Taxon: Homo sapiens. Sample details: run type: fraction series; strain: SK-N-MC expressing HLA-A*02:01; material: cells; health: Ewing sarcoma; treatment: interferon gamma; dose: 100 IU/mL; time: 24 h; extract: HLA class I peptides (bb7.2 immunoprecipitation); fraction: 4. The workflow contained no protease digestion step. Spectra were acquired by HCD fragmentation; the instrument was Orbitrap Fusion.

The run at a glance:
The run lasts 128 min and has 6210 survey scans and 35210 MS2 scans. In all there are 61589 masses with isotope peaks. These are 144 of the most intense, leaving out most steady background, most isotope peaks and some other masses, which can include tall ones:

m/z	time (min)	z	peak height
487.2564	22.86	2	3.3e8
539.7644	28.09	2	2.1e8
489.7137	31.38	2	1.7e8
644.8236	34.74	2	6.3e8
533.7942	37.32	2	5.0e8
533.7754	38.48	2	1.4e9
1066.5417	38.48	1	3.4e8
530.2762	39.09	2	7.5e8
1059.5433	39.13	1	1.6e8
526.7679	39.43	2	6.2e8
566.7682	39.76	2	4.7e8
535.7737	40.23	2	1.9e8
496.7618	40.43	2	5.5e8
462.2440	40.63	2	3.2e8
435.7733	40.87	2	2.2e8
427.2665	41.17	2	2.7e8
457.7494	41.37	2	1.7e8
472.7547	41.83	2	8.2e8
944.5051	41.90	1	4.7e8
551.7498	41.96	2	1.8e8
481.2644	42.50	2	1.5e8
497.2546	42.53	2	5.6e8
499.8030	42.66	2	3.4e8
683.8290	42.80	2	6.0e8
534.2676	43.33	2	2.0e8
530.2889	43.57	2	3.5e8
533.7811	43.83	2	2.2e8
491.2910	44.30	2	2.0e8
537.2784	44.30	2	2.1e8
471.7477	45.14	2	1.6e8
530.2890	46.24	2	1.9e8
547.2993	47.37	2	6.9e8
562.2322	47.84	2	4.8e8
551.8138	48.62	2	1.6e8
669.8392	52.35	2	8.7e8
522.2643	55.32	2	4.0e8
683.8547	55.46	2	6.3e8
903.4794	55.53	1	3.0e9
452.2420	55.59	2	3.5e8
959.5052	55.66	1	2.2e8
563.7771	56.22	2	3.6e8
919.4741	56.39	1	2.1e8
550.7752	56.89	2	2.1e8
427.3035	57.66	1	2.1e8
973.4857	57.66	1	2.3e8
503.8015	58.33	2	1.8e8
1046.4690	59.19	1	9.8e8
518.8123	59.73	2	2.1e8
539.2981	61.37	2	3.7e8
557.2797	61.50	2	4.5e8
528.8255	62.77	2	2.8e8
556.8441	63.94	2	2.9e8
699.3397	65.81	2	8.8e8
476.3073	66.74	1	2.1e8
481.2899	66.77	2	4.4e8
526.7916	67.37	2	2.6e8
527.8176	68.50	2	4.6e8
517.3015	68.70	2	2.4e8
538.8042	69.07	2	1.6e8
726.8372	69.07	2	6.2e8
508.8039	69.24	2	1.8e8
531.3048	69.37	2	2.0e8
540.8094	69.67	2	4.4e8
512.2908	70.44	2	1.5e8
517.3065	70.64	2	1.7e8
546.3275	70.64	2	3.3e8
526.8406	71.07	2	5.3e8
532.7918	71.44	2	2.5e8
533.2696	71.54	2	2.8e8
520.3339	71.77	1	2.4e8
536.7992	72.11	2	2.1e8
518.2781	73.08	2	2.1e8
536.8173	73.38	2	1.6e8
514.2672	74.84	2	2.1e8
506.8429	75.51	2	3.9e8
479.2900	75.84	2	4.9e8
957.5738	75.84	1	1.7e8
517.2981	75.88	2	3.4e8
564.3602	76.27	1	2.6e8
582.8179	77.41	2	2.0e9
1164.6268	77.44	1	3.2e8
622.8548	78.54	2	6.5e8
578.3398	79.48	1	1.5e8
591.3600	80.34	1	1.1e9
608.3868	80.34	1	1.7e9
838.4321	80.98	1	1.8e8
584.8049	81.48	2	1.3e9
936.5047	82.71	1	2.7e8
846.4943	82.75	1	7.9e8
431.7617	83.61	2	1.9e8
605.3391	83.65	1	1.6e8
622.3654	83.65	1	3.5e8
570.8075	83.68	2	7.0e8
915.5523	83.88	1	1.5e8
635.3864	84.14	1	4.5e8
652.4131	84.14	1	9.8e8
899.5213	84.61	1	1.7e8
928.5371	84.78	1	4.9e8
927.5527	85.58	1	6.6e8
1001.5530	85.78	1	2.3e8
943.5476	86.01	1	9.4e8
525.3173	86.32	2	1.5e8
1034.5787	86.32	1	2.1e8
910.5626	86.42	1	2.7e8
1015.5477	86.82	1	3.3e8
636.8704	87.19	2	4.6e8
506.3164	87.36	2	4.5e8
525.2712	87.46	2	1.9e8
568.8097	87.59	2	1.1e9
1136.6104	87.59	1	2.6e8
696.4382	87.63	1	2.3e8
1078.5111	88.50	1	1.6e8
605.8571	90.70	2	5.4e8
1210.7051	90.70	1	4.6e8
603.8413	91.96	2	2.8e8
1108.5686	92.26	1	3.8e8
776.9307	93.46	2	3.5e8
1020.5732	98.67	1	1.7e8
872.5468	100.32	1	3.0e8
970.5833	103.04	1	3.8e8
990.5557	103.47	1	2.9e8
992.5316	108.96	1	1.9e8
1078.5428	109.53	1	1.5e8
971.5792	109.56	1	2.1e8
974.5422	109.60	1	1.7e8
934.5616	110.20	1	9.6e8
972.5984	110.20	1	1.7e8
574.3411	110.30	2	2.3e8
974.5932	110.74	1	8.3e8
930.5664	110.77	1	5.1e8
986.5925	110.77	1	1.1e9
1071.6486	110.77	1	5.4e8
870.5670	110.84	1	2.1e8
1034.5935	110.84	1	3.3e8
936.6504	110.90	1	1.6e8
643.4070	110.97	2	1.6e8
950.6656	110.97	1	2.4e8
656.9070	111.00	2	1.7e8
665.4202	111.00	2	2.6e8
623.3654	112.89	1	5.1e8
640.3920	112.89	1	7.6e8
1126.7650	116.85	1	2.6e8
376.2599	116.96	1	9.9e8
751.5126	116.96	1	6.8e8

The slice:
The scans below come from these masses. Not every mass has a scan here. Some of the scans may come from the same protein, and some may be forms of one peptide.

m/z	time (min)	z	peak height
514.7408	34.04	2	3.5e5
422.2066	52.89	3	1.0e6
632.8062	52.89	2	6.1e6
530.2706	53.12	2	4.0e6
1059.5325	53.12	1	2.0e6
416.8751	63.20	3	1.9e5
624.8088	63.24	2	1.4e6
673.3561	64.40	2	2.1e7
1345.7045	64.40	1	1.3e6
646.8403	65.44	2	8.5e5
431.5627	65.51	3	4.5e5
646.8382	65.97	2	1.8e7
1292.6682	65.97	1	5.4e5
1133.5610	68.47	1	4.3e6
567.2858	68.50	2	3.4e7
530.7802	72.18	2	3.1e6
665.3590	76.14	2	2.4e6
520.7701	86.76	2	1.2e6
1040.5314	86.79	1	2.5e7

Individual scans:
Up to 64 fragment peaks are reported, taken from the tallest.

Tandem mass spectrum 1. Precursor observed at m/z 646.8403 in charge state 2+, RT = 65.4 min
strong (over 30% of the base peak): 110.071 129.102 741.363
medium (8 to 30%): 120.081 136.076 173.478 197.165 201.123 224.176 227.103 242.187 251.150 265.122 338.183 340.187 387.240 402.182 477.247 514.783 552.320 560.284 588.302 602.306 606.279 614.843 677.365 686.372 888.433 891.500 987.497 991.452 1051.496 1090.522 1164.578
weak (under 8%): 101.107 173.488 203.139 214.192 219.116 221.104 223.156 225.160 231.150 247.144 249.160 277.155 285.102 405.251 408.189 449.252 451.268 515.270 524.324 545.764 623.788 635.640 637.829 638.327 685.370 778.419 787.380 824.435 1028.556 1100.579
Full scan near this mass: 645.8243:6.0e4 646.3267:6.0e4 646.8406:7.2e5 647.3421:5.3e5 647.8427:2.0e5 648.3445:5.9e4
Matched peaks: 265.12 y2 +M[Oxidation]V, 402.18 y3 +H, 515.27 y4 +L, 741.36 y6 +PE, 888.43 y7 +F, 1051.50 y8 +Y, 1164.58 y9 +L, 242.19 b2 +KL, 405.25 b3 +Y, 552.32 b4 +F, 778.42 b6 +PE, 891.50 b7 +L, 1028.56 b8 +H, 514.78 b8 2+, 588.30 b9 2+ +M[Oxidation], 201.12 y2-CH4SO, 338.18 y3-CH4SO, 451.27 y4-CH4SO, 677.37 y6-CH4SO, 824.44 y7-CH4SO, 987.50 y8-CH4SO, 1100.58 y9-CH4SO, 224.18 b2-H2O, 225.16 b2-NH3, 387.24 b3-H2O, 101.11 a1, 214.19 a2, 524.32 a4, 614.84 precursor-CH4SO 2+, 638.33 precursor-NH3 2+, 223.16 int(LH-CO), 227.10 int(PE), 249.16 int(LY-CO), 251.15 int(LH), 277.16 int(LY), 285.10 int(HM[Oxidation]), 340.19 int(PEL), 477.25 int(PELH), 110.07 immonium H, 120.08 immonium F, 136.08 immonium Y
Assignment: KLYFPELHM[Oxidation]V
Reliability: almost certain, 99%
Source protein: Exocyst complex component 8 (EXOC8, Q8IYI6)

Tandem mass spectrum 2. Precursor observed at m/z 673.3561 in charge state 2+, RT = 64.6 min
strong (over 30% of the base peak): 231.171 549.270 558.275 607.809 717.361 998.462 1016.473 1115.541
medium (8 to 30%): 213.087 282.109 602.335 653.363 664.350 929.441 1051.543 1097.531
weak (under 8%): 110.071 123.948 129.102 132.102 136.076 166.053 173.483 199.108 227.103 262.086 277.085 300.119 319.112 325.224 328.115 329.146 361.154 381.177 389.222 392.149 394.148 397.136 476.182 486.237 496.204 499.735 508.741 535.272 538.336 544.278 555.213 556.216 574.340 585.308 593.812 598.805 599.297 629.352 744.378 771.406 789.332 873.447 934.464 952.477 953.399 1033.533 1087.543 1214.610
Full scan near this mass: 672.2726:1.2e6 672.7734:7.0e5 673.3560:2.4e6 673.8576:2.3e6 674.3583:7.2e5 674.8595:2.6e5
Matched peaks: 132.10 y1 +L, 231.17 y2 +V, 629.35 y6, 744.38 y7 +D, 389.22 b3 +KLM[Oxidation], 602.34 b5 +NV, 717.36 b6 +D, 929.44 b8 +PD, 1016.47 b9 +S, 508.74 b9 2+, 1115.54 b10 +V, 558.28 b10 2+, 1214.61 b11 +V, 607.81 b11 2+, 325.22 b3-CH4SO, 486.24 b4-NH3, 538.34 b5-CH4SO, 585.31 b5-NH3, 653.36 b6-CH4SO, 952.48 b9-CH4SO, 998.46 b9-H2O, 499.74 b9-H2O 2+, 1051.54 b10-CH4SO, 1097.53 b10-H2O, 549.27 b10-H2O 2+, 598.81 b11-H2O 2+, 599.30 b11-NH3 2+, 574.34 a5, 1087.54 a10, 664.35 precursor-H2O 2+, 213.09 int(DP), 262.09 int(M[Oxidation]N), 282.11 int(PDS-H2O), 300.12 int(PDS), 328.12 int(DPD), 329.15 int(NVD), 361.15 int(M[Oxidation]NV), 476.18 int(M[Oxidation]NVD)
Assignment: KLM[Oxidation]NVDPDSVVL
Reliability: almost certain, 99%
Source protein: Growth arrest and DNA damage-inducible protein GADD45 beta (GADD45B, O75293)

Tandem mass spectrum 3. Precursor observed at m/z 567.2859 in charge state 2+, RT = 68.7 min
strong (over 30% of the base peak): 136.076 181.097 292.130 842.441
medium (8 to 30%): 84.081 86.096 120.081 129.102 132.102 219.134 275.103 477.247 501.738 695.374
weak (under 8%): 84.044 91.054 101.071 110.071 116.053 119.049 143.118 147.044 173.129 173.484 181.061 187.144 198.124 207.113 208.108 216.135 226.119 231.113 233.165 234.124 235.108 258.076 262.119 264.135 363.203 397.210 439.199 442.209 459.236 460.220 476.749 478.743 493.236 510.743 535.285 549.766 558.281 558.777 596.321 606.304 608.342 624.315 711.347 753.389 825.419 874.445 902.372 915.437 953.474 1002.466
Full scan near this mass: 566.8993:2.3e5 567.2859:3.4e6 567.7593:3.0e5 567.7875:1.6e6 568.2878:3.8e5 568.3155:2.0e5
Matched peaks: 132.10 y1 +L, 219.13 y2 +S, 608.34 y5 +KNF, 695.37 y6 +S, 842.44 y7 +F, 292.13 b2 +YQ, 439.20 b3 +F, 915.44 b7, 1002.47 b8 +S, 501.74 b8 2+, 825.42 y7-NH3, 953.47 y8-NH3, 476.75 y8-H2O 2+, 275.10 b2-NH3, 264.14 a2, 558.28 precursor-H2O 2+, 558.78 precursor-NH3 2+, 198.12 int(SK-H2O), 207.11 int(FS-CO), 216.14 int(SK), 234.12 int(NF-CO), 235.11 int(FS), 262.12 int(NF), 363.20 int(FSK), 477.25 int(FSKN), 84.04 immonium Q-NH3, 84.08 immonium K-NH3, 86.10 immonium L/I, 101.07 immonium Q, 120.08 immonium F, 136.08 immonium Y
Assignment: YQFSKNFSL
Reliability: almost certain, 99%
Source protein: NADH dehydrogenase [ubiquinone] iron-sulfur protein 2, mitochondrial (NDUFS2, O75306)

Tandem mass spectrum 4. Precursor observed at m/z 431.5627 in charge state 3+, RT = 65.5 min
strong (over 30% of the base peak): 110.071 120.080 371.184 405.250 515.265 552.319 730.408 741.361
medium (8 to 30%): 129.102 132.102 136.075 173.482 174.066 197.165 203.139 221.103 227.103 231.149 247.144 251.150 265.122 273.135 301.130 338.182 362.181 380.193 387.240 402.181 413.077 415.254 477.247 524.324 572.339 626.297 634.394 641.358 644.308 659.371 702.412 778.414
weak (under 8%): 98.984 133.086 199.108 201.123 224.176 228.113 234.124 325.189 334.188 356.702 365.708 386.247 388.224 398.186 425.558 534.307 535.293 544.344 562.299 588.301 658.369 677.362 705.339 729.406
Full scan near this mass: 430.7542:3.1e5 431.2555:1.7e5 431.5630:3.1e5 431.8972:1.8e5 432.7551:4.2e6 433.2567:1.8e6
The same neutral mass as scan 1, at another charge and at about the same time. Recurring here: that scan's b3, b4, b6, b9 2+, y2, y3, y4 and y6.
Matched peaks: 265.12 y2 +M[Oxidation]V, 402.18 y3 +H, 515.27 y4 +L, 644.31 y5 +E, 741.36 y6 +P, 371.18 y6 2+, 405.25 b3 +KLY, 552.32 b4 +F, 325.19 b5 2+ +P, 778.41 b6 +E, 588.30 b9 2+ +LHM[Oxidation], 201.12 y2-CH4SO, 338.18 y3-CH4SO, 626.30 y5-H2O, 677.36 y6-CH4SO, 362.18 y6-H2O 2+, 224.18 b2-H2O, 387.24 b3-H2O, 388.22 b3-NH3, 534.31 b4-H2O, 535.29 b4-NH3, 524.32 a4, 425.56 precursor-H2O 3+, 199.11 int(PE-CO), 227.10 int(PE), 251.15 int(LH), 380.19 int(ELH), 398.19 int(LHM[Oxidation]), 477.25 int(PELH), 110.07 immonium H, 120.08 immonium F, 136.08 immonium Y
Assignment: KLYFPELHM[Oxidation]V
Reliability: almost certain, 99%
Source protein: Exocyst complex component 8 (EXOC8, Q8IYI6)

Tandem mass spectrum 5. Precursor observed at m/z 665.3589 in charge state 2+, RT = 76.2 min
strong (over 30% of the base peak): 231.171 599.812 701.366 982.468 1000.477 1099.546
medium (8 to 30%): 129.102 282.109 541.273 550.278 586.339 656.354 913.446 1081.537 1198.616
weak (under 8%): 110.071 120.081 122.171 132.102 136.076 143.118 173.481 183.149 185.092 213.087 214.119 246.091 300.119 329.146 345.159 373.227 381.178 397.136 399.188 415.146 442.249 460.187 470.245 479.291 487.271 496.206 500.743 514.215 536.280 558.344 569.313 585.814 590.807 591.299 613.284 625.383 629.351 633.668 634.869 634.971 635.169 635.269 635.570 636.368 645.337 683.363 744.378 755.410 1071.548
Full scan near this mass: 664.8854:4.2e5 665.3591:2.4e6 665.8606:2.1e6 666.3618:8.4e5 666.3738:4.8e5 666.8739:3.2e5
Compared with scan 2, the neutral mass is about 15.99 Da lighter. Recurring here: that scan's y1, y2, y6 and y7. Shifted by that mass: scan 2's b3 to 373.23, b5 to 586.34, b6 to 701.37, b8 to 913.45, b9 to 1000.48.
Matched peaks: 132.10 y1 +L, 231.17 y2 +V, 629.35 y6, 744.38 y7 +D, 373.23 b3 +KLM, 487.27 b4 +N, 586.34 b5 +V, 701.37 b6 +D, 913.45 b8 +PD, 1000.48 b9 +S, 500.74 b9 2+, 1099.55 b10 +V, 550.28 b10 2+, 1198.62 b11 +V, 599.81 b11 2+, 470.25 b4-NH3, 569.31 b5-NH3, 982.47 b9-H2O, 1081.54 b10-H2O, 541.27 b10-H2O 2+, 590.81 b11-H2O 2+, 591.30 b11-NH3 2+, 558.34 a5, 1071.55 a10, 656.35 precursor-H2O 2+, 185.09 int(DP-CO), 213.09 int(DP), 214.12 int(NV), 246.09 int(MN), 282.11 int(PDS-H2O), 300.12 int(PDS), 329.15 int(NVD), 345.16 int(MNV), 399.19 int(PDSV), 415.15 int(DPDS), 460.19 int(MNVD)
Assignment: KLMNVDPDSVVL
Reliability: almost certain, 99%
Source protein: Growth arrest and DNA damage-inducible protein GADD45 beta (GADD45B, O75293)

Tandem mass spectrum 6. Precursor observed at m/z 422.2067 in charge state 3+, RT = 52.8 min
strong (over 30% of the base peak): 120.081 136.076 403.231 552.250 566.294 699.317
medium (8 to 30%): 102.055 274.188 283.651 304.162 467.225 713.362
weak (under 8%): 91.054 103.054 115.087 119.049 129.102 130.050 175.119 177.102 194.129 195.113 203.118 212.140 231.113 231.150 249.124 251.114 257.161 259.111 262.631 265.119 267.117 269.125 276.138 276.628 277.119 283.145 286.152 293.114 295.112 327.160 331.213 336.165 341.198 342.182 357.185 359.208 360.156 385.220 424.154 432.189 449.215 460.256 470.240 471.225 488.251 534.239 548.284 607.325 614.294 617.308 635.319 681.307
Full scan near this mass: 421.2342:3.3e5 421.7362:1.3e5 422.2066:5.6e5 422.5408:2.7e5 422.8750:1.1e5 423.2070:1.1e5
Matched peaks: 274.19 y2 +RV, 403.23 y3 +E, 566.29 y4 +Y, 283.65 y4 2+, 713.36 y5 +F, 357.19 y5 2+, 276.14 b2 +KM[Oxidation], 552.25 b4 +FE, 276.63 b4 2+, 699.32 b5 +F, 257.16 y2-NH3, 385.22 y3-H2O, 548.28 y4-H2O, 212.14 b2-CH4SO, 259.11 b2-NH3, 359.21 b3-CH4SO, 488.25 b4-CH4SO, 534.24 b4-H2O, 635.32 b5-CH4SO, 681.31 b5-H2O, 249.12 int(FE-CO), 265.12 int(YE-CO), 267.12 int(M[Oxidation]F-CO), 277.12 int(FE), 286.15 int(ER), 293.11 int(YE), 295.11 int(M[Oxidation]F), 424.15 int(M[Oxidation]FE), 449.22 int(YER), 102.06 immonium E, 120.08 immonium F, 136.08 immonium Y
Assignment: KM[Oxidation]FEFYERV
Reliability: almost certain, 99%
Source protein: NADH dehydrogenase [ubiquinone] iron-sulfur protein 2, mitochondrial (NDUFS2, O75306)

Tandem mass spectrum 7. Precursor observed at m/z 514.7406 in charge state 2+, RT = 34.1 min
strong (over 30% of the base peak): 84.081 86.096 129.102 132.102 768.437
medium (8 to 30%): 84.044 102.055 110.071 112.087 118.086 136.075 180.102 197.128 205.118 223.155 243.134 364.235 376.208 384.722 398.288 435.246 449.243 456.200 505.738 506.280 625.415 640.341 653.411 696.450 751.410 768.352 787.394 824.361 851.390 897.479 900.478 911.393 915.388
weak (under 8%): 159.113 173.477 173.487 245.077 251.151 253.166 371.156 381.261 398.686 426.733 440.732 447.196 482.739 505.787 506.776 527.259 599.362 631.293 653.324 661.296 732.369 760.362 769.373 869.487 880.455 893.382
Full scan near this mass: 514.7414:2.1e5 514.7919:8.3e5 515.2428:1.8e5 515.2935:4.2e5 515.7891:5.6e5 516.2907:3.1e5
Matched peaks: 118.09 y1 +V, 205.12 y2 +S, 653.32 y5 +REY, 768.35 y6 +D, 915.39 y7 +M[Oxidation], 661.30 b5, 824.36 b6 +Y, 911.39 b7 +S, 456.20 b7 2+, 851.39 y7-CH4SO, 197.13 b2-CH4SO, 760.36 b6-CH4SO, 893.38 b7-H2O, 447.20 b7-H2O 2+, 482.74 precursor-CH4SO 2+, 505.74 precursor-H2O 2+, 84.04 immonium E-H2O, 86.10 immonium L/I, 102.06 immonium E, 112.09 immonium R-NH3, 136.08 immonium Y
Assignment: IM[Oxidation]DREYSV
Reliability: almost certain, 99%
Source protein: STAG3-like protein 3 (STAG3L3, P0CL85)
Likely interfering peptide: KLRPSADEL (2+, m/z 514.79): 132.10 y1, 398.29 b3, 631.29 y6, 653.41 b6, 768.44 b7, 787.39 y7, 897.48 b8, 900.48 y8

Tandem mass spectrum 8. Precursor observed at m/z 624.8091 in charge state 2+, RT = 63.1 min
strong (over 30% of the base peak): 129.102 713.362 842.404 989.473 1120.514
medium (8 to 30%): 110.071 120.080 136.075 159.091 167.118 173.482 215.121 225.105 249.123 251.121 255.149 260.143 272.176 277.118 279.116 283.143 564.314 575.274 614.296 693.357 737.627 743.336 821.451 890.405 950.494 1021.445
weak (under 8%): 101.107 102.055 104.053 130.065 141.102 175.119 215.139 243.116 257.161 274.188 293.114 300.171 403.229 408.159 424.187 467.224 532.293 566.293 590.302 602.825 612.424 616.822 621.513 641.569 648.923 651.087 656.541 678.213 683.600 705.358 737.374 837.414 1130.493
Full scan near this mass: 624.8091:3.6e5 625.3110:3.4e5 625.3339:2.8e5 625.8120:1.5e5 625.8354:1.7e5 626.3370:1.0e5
Relative to scan 6, this peptide measures about 15.99 Da lighter. The peaks in common include scan 6's y2, y3, y4 and y5. Shifted by that mass: that scan's b2 to 260.14.
Matched peaks: 274.19 y2 +RV, 403.23 y3 +E, 566.29 y4 +Y, 713.36 y5 +F, 842.40 y6 +E, 989.47 y7 +F, 1120.51 y8 +M, 260.14 b2 +KM, 257.16 y2-NH3, 243.12 b2-NH3, 101.11 a1, 408.16 int(MFE), 424.19 int(FEF), 102.06 immonium E, 104.05 immonium M, 120.08 immonium F, 136.08 immonium Y
Assignment: KMFEFYERV
Reliability: almost certain, 99%
Source protein: NADH dehydrogenase [ubiquinone] iron-sulfur protein 2, mitochondrial (NDUFS2, O75306)

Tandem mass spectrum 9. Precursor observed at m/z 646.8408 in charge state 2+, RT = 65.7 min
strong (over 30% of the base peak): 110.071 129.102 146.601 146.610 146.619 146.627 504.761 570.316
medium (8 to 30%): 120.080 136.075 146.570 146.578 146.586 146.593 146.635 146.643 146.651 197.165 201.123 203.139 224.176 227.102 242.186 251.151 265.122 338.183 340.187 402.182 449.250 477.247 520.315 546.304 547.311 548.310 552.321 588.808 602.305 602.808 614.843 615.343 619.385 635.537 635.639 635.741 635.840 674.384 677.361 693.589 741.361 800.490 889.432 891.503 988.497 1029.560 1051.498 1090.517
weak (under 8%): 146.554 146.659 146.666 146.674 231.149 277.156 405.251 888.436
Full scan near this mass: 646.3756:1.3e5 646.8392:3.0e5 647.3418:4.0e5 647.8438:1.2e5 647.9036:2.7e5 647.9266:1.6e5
The same neutral mass as scan 4, at another charge and at about the same time. The peaks in common include scan 4's b3, b4, y2, y3 and y6.
Matched peaks: 265.12 y2 +M[Oxidation]V, 402.18 y3 +H, 741.36 y6 +PEL, 888.44 y7 +F, 1051.50 y8 +Y, 242.19 b2 +KL, 405.25 b3 +Y, 552.32 b4 +F, 891.50 b7 +PEL, 201.12 y2-CH4SO, 338.18 y3-CH4SO, 677.36 y6-CH4SO, 224.18 b2-H2O, 614.84 precursor-CH4SO 2+, 110.07 immonium H, 120.08 immonium F, 136.08 immonium Y, 615.34 precursor-CH4SO 2+ isotope
Assignment: KLYFPELHM[Oxidation]V
Reliability: almost certain, 99%
Source protein: Exocyst complex component 8 (EXOC8, Q8IYI6)

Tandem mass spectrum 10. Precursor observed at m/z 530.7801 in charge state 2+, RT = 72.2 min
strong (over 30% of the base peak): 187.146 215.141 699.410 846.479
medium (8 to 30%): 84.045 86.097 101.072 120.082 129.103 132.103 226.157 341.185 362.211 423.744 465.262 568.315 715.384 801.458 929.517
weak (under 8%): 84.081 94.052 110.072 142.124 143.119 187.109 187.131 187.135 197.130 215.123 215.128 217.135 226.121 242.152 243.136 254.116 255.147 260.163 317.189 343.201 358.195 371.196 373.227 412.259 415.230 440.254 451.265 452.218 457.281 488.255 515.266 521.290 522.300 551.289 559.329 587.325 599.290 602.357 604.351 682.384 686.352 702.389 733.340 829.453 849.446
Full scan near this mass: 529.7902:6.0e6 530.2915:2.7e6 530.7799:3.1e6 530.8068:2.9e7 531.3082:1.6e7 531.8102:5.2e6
Matched peaks: 255.15 y2 +HV, 515.27 y4 +PY, 733.34 y6 +SM, 215.14 b2 +TL, 197.13 b2-H2O, 187.15 a2, 86.10 immonium L/I, 110.07 immonium H
Assignment: TLISMPYHV
Reliability: about even, 50%
Source protein: Translocation protein SEC63 homolog (SEC63, Q9UGP8), if the peptide is right

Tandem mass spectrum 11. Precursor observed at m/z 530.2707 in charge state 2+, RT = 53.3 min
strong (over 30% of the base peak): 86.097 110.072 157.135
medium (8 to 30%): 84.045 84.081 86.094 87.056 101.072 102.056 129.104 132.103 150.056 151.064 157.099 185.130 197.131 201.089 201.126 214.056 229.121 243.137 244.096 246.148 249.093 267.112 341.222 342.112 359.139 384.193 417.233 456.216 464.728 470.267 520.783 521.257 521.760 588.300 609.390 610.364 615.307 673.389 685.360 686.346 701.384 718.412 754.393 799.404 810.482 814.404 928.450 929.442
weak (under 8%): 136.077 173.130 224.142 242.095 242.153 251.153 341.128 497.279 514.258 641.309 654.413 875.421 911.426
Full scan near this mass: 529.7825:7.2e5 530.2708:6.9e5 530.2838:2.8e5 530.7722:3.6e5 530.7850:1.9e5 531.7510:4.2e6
Matched peaks: 132.10 y1 +L, 246.15 y2 +N, 875.42 y8, 185.13 b2 +AL, 514.26 b5 +AEE, 615.31 b6 +T, 686.35 b7 +A, 814.40 b8 +Q, 928.45 b9 +N, 229.12 y2-NH3, 911.43 b9-NH3, 157.14 a2, 521.76 precursor-NH3 2+, 84.05 immonium E-H2O, 86.10 immonium L/I, 87.06 immonium N, 101.07 immonium Q, 102.06 immonium E
Assignment: ALAEETAQNL
Reliability: almost certain, 99%
Source protein: Exocyst complex component 8 (EXOC8, Q8IYI6)
Likely interfering peptide: TM[Oxidation]TVLLHEV (2+, m/z 529.78): 249.09 b2, 384.19 y3, 497.28 y4, 610.36 y5, 810.48 y7

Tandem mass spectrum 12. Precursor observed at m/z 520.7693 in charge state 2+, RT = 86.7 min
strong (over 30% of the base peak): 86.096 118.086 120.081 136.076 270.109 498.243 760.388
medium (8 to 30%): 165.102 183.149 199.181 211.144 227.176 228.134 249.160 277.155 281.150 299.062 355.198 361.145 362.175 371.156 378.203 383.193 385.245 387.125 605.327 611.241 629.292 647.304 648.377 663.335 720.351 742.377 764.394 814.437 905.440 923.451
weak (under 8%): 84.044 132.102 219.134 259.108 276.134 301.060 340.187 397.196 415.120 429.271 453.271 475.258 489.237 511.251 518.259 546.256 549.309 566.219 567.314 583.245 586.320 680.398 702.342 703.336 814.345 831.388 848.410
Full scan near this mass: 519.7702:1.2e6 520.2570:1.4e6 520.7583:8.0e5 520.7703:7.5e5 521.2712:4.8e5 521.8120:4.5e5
Matched peaks: 118.09 y1 +V, 281.15 y2 +Y, 663.34 y6, 277.16 b2 +YL, 378.20 b3 +T, 475.26 b4 +P, 647.30 b6 +GD, 760.39 b7 +I, 923.45 b8 +Y, 629.29 b6-H2O, 742.38 b7-H2O, 905.44 b8-H2O, 249.16 a2, 270.11 int(PGD), 371.16 int(TPGD), 383.19 int(PGDI), 546.26 int(PGDIY), 86.10 immonium L/I, 136.08 immonium Y
Assignment: YLTPGDIYV
Reliability: almost certain, 99%
Source protein: Ribosome quality control complex subunit NEMF (NEMF, O60524)

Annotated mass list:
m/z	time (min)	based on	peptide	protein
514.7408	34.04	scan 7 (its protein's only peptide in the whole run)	IM[Oxidation]DREYSV	STAG3L3 (rests on one peptide)
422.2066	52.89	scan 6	KM[Oxidation]FEFYERV	NDUFS2
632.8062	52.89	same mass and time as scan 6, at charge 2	KM[Oxidation]FEFYERV	NDUFS2
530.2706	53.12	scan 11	ALAEETAQNL	EXOC8
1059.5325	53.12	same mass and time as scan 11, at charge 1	ALAEETAQNL	EXOC8
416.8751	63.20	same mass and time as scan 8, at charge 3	KMFEFYERV	NDUFS2
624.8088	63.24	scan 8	KMFEFYERV	NDUFS2
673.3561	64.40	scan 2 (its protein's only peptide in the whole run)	KLM[Oxidation]NVDPDSVVL	GADD45B (rests on one peptide)
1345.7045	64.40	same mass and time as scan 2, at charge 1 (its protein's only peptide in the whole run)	KLM[Oxidation]NVDPDSVVL	GADD45B (rests on one peptide)
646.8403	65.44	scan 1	KLYFPELHM[Oxidation]V	EXOC8
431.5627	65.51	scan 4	KLYFPELHM[Oxidation]V	EXOC8
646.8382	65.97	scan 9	KLYFPELHM[Oxidation]V	EXOC8
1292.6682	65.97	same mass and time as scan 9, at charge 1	KLYFPELHM[Oxidation]V	EXOC8
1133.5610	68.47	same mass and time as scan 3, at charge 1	YQFSKNFSL	NDUFS2
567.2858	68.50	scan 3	YQFSKNFSL	NDUFS2
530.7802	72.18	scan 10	TLISMPYHV (uncertain)	SEC63, if the peptide is right
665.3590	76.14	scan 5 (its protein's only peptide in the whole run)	KLMNVDPDSVVL	GADD45B (rests on one peptide)
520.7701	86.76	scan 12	YLTPGDIYV	NEMF
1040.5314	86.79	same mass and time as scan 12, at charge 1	YLTPGDIYV	NEMF

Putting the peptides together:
- Scans 1, 4, 9 and 11: 2 peptides of Exocyst complex component 8 (EXOC8, Q8IYI6). These scans cover residues 50-59 and 633-642 of its 725 residues.
- Scans 3, 6 and 8: 2 peptides of NADH dehydrogenase [ubiquinone] iron-sulfur protein 2, mitochondrial (NDUFS2, O75306). These scans cover residues 209-217 and 245-253 of its 463 residues.